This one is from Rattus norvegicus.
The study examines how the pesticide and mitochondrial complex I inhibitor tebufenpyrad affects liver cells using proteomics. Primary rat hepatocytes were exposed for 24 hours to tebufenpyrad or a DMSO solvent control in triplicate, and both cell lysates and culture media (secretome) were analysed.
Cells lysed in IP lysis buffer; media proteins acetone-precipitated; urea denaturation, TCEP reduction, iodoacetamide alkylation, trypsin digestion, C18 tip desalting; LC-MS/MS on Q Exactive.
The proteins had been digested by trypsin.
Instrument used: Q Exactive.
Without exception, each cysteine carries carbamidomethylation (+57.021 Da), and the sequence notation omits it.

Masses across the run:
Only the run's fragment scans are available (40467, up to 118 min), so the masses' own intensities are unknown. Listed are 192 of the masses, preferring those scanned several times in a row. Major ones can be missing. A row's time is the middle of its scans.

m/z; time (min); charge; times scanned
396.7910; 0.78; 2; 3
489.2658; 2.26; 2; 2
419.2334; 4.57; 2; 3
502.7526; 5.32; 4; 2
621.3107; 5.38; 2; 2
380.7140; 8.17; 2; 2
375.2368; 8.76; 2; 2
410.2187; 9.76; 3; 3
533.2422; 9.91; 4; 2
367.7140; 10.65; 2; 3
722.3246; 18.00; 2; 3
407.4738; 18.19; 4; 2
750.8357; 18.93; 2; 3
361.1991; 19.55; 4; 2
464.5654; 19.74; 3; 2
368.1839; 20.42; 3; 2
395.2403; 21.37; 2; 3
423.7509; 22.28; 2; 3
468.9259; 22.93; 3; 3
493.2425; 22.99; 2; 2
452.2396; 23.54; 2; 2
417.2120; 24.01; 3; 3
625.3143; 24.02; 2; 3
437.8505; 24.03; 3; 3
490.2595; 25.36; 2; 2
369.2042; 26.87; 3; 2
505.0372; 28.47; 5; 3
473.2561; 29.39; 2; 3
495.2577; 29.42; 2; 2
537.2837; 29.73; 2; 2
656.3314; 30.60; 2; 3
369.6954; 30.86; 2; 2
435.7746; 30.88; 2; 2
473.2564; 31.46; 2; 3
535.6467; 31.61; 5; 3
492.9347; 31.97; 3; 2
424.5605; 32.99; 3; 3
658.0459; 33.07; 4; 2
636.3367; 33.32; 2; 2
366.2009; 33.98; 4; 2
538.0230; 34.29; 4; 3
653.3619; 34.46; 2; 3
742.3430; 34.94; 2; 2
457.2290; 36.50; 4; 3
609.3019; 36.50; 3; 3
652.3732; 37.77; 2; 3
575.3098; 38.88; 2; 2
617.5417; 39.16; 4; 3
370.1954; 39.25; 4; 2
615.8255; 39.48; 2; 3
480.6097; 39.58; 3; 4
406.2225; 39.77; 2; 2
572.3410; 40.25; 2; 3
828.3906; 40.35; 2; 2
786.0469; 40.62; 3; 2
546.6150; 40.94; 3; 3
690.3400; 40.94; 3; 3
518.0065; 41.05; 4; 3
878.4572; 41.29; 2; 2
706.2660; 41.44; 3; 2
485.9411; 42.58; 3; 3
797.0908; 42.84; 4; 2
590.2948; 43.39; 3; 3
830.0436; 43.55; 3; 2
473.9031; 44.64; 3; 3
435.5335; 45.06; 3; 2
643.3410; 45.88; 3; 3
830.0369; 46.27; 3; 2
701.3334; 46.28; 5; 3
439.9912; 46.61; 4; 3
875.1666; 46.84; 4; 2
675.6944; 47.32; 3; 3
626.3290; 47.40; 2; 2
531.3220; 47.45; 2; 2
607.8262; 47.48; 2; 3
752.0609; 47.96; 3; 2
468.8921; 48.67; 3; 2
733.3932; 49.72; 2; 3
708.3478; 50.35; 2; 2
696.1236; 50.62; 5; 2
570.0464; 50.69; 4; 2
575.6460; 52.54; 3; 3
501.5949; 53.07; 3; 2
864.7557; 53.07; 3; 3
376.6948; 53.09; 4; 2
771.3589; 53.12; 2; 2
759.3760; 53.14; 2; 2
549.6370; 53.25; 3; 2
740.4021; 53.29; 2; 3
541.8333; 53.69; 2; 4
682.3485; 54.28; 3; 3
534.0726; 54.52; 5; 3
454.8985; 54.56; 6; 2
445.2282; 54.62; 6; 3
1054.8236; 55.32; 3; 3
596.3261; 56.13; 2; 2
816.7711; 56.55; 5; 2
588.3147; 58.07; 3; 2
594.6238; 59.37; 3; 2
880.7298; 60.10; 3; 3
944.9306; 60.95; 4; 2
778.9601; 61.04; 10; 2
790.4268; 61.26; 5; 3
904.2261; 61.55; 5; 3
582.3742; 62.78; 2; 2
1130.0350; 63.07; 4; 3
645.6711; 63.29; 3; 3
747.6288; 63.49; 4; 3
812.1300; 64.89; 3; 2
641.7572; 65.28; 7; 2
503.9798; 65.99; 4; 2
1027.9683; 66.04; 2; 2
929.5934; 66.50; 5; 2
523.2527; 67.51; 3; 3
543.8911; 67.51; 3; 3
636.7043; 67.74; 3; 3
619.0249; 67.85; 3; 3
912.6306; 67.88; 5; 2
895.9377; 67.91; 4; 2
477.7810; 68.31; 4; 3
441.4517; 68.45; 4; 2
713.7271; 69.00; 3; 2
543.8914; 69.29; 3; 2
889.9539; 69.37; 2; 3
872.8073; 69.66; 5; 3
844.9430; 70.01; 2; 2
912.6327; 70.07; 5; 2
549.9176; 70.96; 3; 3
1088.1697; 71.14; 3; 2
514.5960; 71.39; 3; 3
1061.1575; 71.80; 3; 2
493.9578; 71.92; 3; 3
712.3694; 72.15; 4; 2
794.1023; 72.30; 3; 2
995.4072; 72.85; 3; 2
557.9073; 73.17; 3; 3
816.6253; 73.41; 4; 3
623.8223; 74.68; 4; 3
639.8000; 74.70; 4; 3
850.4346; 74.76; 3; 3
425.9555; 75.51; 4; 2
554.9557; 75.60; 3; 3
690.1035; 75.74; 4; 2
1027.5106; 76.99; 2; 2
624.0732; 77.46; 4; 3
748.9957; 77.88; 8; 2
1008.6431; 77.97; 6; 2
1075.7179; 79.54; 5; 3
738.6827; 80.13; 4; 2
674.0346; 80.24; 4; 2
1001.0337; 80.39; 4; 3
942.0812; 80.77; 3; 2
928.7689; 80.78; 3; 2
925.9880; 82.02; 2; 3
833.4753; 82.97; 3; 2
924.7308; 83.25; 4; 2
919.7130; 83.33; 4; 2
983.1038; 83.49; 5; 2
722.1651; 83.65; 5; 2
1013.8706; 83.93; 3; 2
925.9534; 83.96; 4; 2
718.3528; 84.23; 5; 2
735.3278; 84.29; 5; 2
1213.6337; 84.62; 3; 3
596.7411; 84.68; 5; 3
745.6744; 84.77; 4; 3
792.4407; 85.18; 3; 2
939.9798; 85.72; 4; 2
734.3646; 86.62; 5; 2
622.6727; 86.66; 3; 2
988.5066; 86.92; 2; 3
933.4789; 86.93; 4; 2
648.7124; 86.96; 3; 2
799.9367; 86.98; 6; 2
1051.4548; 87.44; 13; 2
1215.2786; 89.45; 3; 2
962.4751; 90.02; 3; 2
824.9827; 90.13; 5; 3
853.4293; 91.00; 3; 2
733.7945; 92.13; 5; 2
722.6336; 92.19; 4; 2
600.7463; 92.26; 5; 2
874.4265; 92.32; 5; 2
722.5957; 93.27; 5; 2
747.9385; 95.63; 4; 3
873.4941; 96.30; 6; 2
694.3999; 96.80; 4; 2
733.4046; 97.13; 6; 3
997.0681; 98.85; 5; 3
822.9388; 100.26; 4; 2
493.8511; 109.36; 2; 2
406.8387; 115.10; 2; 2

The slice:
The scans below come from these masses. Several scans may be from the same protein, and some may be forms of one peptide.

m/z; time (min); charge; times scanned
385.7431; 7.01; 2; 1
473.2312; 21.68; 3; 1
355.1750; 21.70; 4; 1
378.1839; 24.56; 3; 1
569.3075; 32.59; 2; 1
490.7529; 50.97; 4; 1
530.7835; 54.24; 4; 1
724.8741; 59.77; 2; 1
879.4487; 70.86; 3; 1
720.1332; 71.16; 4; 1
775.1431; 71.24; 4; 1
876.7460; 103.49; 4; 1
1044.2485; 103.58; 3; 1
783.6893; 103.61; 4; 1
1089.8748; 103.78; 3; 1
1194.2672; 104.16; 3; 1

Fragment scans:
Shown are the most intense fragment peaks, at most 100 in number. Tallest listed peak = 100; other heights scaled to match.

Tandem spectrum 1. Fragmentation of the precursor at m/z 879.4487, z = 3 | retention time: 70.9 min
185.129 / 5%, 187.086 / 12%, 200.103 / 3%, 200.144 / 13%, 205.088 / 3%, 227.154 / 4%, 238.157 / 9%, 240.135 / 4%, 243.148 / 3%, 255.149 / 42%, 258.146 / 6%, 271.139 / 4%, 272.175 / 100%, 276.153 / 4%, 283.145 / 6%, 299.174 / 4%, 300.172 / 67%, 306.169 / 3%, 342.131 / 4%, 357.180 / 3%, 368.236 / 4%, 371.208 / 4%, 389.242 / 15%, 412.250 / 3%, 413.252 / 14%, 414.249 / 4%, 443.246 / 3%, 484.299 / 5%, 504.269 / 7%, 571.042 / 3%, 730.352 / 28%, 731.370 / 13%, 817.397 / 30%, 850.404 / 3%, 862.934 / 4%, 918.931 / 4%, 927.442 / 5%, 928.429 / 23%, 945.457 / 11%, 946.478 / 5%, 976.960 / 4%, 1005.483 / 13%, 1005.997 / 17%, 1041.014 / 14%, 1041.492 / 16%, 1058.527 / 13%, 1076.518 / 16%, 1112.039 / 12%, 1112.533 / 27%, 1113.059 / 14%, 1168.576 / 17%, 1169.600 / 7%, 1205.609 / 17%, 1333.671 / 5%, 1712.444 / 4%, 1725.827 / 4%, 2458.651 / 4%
Explained peaks: 185.129 internal LA; 200.103 internal AAG; 258.146 y2-H2O; 271.139 internal AAAG; 272.175 a2; 276.153 y2; 300.172 b2; 342.131 internal PED; 389.242 y3; 413.252 b3; 484.299 b4; 504.269 y4; 730.352 y6; 817.397 y7; 862.934 y14++; 918.931 y15-NH3++; 927.442 y15++; 928.429 y8-NH3; 945.457 y8; 976.960 y16++; 1005.483 y17++; 1041.014 y18++; 1041.492 y9-NH3; 1058.527 y9; 1076.518 y19++; 1112.039 y20++; 1112.533 y20++ M+1; 1168.576 y21++; 1205.609 y10
Call: WLLAAAGVEFDEKFIQSPEDLEK picked at isotope +1 (prob. 0.99)

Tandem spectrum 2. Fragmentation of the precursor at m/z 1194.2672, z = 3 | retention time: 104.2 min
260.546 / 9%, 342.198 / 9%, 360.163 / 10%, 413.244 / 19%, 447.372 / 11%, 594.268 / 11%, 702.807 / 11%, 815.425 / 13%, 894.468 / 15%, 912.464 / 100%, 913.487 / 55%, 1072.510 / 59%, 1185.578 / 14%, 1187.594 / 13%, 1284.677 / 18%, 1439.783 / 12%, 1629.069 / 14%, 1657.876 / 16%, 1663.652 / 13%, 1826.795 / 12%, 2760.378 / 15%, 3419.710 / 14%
Explained peaks: 413.244 b4; 815.425 y7; 894.468 y8-H2O; 912.464 y8; 1072.510 y9; 1185.578 y10; 1187.594 precursor-H2O+++; 1284.677 y11
Call: ALIDMYTEGILDLTEMIMQLVICPPDQKEAK picked at isotope +2 (prob. 0.55)

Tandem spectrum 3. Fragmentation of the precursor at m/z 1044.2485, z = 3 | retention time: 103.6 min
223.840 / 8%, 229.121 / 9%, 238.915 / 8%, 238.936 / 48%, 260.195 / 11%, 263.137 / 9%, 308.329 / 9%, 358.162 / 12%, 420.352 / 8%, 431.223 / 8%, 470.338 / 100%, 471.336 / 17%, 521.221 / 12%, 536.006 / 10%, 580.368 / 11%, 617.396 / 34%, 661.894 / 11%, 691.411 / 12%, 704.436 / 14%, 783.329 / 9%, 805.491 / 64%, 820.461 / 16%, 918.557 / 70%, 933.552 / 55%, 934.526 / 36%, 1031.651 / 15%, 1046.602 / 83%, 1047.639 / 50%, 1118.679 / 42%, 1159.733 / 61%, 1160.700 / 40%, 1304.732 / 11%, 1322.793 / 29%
Explained peaks: 229.121 internal DI; 260.195 y2; 263.137 internal YV; 358.162 internal VEE; 470.338 y4; 521.221 internal YVEE; 580.368 b10++; 617.396 y5; 661.894 b11++; 691.411 b6; 704.436 y6; 805.491 y7; 820.461 b7; 918.557 y8; 933.552 b8; 1031.651 y9; 1118.679 y10; 1304.732 y12; 1322.793 b11
Call: VDIHLLELLLYVEEFDASLLTSFPLLK (prob. 0.99)

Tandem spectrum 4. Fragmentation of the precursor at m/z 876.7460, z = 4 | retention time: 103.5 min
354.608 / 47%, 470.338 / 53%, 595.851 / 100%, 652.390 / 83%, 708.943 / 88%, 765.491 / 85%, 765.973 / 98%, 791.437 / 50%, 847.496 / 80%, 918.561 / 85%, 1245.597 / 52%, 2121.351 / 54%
Explained peaks: 470.338 y4; 595.851 b10++; 652.390 b11++; 708.943 b12++; 918.561 y8
Call: LTRVDIHLLELLLYVEEFDASLLTSFPLLK picked at isotope +3 (prob. 0.60)

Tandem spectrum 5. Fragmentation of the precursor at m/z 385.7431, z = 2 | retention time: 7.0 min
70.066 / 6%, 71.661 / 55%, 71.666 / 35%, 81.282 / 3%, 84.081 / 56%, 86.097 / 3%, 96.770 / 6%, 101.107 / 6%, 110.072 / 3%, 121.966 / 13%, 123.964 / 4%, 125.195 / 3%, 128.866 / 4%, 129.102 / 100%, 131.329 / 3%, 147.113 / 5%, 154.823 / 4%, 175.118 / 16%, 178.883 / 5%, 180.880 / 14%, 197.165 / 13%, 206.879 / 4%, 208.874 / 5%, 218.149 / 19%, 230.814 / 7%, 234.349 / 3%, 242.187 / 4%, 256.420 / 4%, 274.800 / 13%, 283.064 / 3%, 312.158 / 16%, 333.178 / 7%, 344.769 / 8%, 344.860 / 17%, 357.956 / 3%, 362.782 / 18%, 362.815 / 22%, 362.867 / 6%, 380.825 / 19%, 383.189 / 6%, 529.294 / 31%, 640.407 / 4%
Explained peaks: 70.066 immonium P; 84.081 immonium K-NH3; 86.097 immonium L/I; 101.107 a1; 129.102 y1-H2O; 147.113 y1; 218.149 y2; 242.187 b2; 333.178 y3; 529.294 y5
Call: KLPVDAK (prob. 0.90)

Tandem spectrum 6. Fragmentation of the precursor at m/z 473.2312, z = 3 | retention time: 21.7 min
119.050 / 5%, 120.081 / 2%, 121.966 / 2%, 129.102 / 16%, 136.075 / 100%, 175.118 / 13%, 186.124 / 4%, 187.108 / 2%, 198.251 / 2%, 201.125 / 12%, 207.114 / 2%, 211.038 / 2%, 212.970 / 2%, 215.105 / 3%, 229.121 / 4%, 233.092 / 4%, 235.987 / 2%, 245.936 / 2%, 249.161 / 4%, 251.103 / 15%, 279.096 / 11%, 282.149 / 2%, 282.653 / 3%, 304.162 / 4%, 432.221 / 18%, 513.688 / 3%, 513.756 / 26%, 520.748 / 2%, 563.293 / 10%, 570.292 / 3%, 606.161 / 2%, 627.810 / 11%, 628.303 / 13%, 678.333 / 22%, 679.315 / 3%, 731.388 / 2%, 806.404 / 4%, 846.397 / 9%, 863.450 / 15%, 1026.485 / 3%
Explained peaks: 136.075 immonium Y; 175.118 y1; 186.124 internal GK; 251.103 a2; 279.096 b2; 282.149 y4++; 304.162 y2; 432.221 y7++; 513.756 y8++; 563.293 y4; 570.292 y9++; 627.810 y10++; 678.333 y5; 806.404 y6; 846.397 y7-NH3; 863.450 y7; 1026.485 y8
Call: YDLYGKDMKER (prob. 0.99)

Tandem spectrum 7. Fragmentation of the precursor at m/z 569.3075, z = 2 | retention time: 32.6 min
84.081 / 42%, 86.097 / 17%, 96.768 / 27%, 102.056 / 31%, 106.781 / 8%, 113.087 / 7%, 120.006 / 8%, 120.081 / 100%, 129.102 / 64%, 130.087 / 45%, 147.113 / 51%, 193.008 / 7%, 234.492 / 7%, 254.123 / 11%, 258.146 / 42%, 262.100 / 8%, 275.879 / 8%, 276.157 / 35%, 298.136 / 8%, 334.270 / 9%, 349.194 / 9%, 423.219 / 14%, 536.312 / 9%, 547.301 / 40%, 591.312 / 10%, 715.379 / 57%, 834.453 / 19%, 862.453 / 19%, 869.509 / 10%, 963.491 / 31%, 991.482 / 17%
Explained peaks: 84.081 immonium K-NH3; 86.097 immonium L/I; 102.056 immonium E; 120.081 immonium F; 129.102 y1-H2O; 130.087 y1-NH3; 147.113 y1; 254.123 b2-NH3; 258.146 y2-H2O; 276.157 y2; 349.194 b6-H2O++; 423.219 y3; 547.301 b4; 591.312 y5; 715.379 b6; 834.453 a7; 862.453 b7; 991.482 b8
Call: NRYLPAFEK (prob. 0.99)

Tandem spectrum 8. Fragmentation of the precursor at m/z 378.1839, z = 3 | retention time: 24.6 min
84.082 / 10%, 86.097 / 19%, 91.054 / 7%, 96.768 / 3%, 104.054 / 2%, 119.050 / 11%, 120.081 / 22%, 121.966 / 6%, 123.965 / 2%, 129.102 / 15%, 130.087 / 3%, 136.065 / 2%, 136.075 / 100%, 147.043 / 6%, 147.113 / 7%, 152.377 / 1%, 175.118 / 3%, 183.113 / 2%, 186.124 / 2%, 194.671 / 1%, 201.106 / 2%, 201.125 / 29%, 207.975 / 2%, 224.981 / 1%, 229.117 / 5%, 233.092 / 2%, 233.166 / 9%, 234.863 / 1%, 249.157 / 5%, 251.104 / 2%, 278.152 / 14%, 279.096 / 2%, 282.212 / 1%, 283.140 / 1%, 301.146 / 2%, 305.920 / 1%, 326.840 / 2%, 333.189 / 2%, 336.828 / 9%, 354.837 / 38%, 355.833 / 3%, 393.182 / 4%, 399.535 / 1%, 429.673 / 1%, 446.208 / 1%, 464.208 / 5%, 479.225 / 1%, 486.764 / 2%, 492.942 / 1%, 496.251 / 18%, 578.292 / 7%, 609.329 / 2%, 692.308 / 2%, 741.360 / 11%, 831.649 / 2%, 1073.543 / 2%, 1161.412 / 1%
Against scan 6, the neutral mass is about 285.14 Da lighter. Recurring here: scan 6's b2. Moved by the same mass: that scan's y4 to 278.152 (y2 here), y5 to 393.182 (y3 here), y8 to 741.360 (y6 here).
Explained peaks: 84.082 immonium K-NH3; 86.097 immonium L/I; 104.054 immonium M; 129.102 y1-H2O; 130.087 y1-NH3; 136.075 immonium Y; 147.113 y1; 186.124 internal GK; 201.125 internal DL-CO; 229.117 internal DL; 251.104 a2; 278.152 y2; 279.096 b2; 393.182 y3; 578.292 y5; 741.360 y6
Call: YDLYGKDMK (prob. 0.99)

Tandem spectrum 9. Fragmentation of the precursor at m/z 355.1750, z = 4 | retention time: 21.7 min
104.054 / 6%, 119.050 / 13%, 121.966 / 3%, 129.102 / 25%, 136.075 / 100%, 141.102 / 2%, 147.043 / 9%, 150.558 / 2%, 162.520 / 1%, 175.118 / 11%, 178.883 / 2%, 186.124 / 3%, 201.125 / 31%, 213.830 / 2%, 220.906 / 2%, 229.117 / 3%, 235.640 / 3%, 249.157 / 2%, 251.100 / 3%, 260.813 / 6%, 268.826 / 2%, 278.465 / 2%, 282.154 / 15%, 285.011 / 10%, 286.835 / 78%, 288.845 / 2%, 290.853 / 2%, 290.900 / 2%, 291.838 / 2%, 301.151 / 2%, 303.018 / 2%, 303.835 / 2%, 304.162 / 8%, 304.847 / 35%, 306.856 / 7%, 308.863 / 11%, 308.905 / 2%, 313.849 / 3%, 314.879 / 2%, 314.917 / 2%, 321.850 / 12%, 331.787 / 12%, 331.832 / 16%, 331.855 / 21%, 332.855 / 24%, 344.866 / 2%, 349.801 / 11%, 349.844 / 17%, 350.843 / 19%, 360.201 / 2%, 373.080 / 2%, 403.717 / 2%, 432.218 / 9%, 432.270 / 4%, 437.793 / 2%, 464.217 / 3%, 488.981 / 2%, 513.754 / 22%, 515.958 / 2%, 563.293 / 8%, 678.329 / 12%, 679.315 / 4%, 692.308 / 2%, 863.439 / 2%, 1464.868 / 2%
The same neutral mass as scan 6, at another charge and at about the same time. The peaks in common include that scan's y1, y2, y4, y4++, y5, y7, y7++ and y8++.
Explained peaks: 104.054 immonium M; 136.075 immonium Y; 175.118 y1; 251.100 a2; 282.154 y4++; 301.151 internal GKD; 304.162 y2; 403.717 y6++; 432.218 y7++; 513.754 y8++; 563.293 y4; 678.329 y5; 863.439 y7
Call: YDLYGKDMKER (prob. 0.99)

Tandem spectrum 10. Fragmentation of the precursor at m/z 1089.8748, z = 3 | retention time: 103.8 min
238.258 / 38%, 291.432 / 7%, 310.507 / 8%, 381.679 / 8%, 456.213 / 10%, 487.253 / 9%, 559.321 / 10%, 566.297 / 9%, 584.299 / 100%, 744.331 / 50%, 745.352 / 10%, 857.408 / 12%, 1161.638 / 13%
Explained peaks: 487.253 y4; 566.297 y5-H2O; 584.299 y5; 744.331 y6; 857.408 y7
Call: ALIDMYTEGILDLTEMIM[Oxidation]QLVICPPDQK picked at isotope +1 (prob. 0.25); ALIDMYTEGILDLTEM[Oxidation]IMQLVICPPDQK picked at isotope +1 (prob. 0.15); ALIDM[Oxidation]YTEGILDLTEMIMQLVICPPDQK picked at isotope +1 (prob. 0.15)

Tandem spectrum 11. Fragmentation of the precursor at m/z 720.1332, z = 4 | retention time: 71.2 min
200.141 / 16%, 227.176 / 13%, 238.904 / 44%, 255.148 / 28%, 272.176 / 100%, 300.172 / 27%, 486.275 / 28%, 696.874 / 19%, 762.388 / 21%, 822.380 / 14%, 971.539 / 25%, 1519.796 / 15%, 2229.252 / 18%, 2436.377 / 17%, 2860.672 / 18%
Explained peaks: 227.176 internal LL; 272.176 a2; 300.172 b2; 486.275 y8++; 971.539 y8
Call: WLLAAAGVEFDEKFIQSPEDLEKLK picked at isotope +1 (prob. 0.60)

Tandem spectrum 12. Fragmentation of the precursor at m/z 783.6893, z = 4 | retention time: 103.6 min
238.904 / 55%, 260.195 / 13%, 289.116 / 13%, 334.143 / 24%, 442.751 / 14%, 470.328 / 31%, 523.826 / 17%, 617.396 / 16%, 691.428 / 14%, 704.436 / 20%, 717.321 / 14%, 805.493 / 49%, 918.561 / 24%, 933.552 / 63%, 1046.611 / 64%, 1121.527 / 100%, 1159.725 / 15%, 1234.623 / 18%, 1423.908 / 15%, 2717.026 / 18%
Explained peaks: 260.195 y2; 470.328 y4; 617.396 y5; 704.436 y6; 805.493 y7; 918.561 y8; 933.552 b8; 1046.611 b9; 1159.725 b10
Call: VDIHLLELLLYVEEFDASLLTSFPLLK picked at isotope +1 (prob. 0.90)

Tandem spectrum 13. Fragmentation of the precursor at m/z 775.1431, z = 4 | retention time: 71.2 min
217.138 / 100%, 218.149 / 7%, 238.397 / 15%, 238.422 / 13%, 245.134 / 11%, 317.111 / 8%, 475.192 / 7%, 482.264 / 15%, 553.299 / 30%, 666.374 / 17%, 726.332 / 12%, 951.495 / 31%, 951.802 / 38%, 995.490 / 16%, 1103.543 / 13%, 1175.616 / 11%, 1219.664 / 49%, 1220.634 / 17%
Explained peaks: 217.138 a2; 218.149 y2; 245.134 b2; 317.111 internal SDN; 482.264 y4; 553.299 y5; 666.374 y6; 951.495 y24+++; 1175.616 y20++; 1219.664 y11
Call: LMSDNWDKIWNFQAKPDDLLIATYAK picked at isotope +1 (prob. 0.85)

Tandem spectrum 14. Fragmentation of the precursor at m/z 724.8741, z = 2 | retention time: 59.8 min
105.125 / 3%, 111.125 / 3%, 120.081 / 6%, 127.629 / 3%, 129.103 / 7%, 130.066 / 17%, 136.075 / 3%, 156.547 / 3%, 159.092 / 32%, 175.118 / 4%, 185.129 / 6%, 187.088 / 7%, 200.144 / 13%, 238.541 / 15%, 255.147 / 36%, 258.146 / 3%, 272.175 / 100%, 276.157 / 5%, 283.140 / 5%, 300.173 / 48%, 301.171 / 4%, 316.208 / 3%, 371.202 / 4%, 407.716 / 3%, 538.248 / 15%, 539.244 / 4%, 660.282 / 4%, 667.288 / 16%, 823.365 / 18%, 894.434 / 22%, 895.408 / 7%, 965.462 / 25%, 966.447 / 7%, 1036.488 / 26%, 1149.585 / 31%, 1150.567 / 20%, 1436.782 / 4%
Explained peaks: 120.081 immonium F; 129.103 y1-H2O; 159.092 immonium W; 185.129 internal LA; 258.146 y2-H2O; 272.175 a2; 276.157 y2; 300.173 b2; 538.248 y4; 667.288 y5; 894.434 y8; 965.462 y9; 1036.488 y10; 1149.585 y11
Call: WLLAAAGVEFDEK (prob. 0.99)

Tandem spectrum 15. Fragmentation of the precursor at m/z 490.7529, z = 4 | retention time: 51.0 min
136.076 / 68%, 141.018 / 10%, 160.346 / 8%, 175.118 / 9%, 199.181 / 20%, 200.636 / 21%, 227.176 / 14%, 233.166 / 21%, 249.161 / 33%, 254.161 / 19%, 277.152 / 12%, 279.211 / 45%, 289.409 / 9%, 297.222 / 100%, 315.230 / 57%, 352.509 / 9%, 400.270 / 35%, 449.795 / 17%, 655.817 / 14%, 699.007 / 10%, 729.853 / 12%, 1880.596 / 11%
Explained peaks: 136.076 immonium Y; 175.118 y1; 199.181 a2; 200.636 y3++; 227.176 b2; 400.270 y3; 655.817 y10++
Call: ILYLFYEDMKEDPKR (prob. 0.90)

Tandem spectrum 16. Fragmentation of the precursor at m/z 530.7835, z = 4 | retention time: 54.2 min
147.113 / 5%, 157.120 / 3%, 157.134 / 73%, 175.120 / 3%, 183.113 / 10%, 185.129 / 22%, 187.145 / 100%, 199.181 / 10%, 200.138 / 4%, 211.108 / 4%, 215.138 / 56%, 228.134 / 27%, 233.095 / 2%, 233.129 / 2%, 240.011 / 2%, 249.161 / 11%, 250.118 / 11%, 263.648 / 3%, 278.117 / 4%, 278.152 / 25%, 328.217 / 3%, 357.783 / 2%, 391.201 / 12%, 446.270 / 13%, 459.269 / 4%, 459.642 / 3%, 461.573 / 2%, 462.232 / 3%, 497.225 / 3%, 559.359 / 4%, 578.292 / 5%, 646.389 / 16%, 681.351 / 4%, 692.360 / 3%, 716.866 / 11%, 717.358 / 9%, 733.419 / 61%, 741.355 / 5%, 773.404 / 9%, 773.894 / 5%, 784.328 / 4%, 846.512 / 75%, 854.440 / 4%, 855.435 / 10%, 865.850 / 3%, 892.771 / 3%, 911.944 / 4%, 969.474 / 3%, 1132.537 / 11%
Compared with scan 8, the neutral mass is about 987.58 Da heavier. Recurring here: scan 8's y1, y2, y5 and y6.
Explained peaks: 147.113 y1; 157.134 a2; 185.129 b2; 278.152 y2; 391.201 internal LNY; 462.232 internal NYIA; 578.292 y5; 681.351 y11++; 716.866 y12++; 741.355 y6; 773.404 y13++; 854.440 y7; 911.944 y15++; 969.474 y8; 1132.537 y9
Call: AILNYIATKYDLYGKDMK (prob. 0.99)
Likely interfering peptide: TLLSSLGITR (2+, m/z 530.82): 175.120 y1; 215.138 b2; 446.270 y4; 559.359 y5; 646.389 y6; 733.419 y7

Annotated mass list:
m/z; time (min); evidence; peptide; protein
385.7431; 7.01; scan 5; KLPVDAK; Gsta1
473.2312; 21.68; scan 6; YDLYGKDMKER; Gsta1 (or a close relative)
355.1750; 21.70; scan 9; YDLYGKDMKER; Gsta1 (or a close relative)
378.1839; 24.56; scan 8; YDLYGKDMK; Gsta1 (or a close relative)
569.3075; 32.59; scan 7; NRYLPAFEK; Gsta1 (or a close relative)
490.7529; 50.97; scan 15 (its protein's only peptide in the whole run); ILYLFYEDMKEDPKR; Sult1c1 (rests on one peptide)
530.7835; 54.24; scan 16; AILNYIATKYDLYGKDMK; Gsta1 (or a close relative)
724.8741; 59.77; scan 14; WLLAAAGVEFDEK; Gsta1
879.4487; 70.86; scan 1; WLLAAAGVEFDEKFIQSPEDLEK picked at isotope +1; Gsta1
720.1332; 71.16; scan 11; WLLAAAGVEFDEKFIQSPEDLEKLK picked at isotope +1 (uncertain); Gsta1, if the peptide is right
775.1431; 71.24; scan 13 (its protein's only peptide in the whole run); LMSDNWDKIWNFQAKPDDLLIATYAK picked at isotope +1; Sult1c1 (rests on one peptide)
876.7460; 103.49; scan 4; LTRVDIHLLELLLYVEEFDASLLTSFPLLK picked at isotope +3 (uncertain); Gsta1 (or a close relative), if the peptide is right
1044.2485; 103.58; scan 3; VDIHLLELLLYVEEFDASLLTSFPLLK; Gsta1 (or a close relative)
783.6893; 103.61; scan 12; VDIHLLELLLYVEEFDASLLTSFPLLK picked at isotope +1; Gsta1 (or a close relative)
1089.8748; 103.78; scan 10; ALIDMYTEGILDLTEMIM[Oxidation]QLVICPPDQK picked at isotope +1 (only a guess); Gsta1, if the peptide is right
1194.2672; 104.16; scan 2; ALIDMYTEGILDLTEMIMQLVICPPDQKEAK picked at isotope +2 (uncertain); Gsta1, if the peptide is right

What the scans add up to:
- Scans 1, 3, 5, 6, 7, 8, 9, 12, 14 and 16: 8 peptides of Glutathione S-transferase alpha-1 (Gsta1, P00502). These scans cover residues 21-43, 70-89, 130-138, 156-182 and 205-211 of its 222 residues. 5 of the peptides could also come from a close relative. Scans 2, 4, 10 and 11 may belong here too.
- Scans 13 and 15: 2 peptides of Sulfotransferase 1C1 (Sult1c1, P50237). These scans cover residues 31-56 and 197-211 of its 304 residues.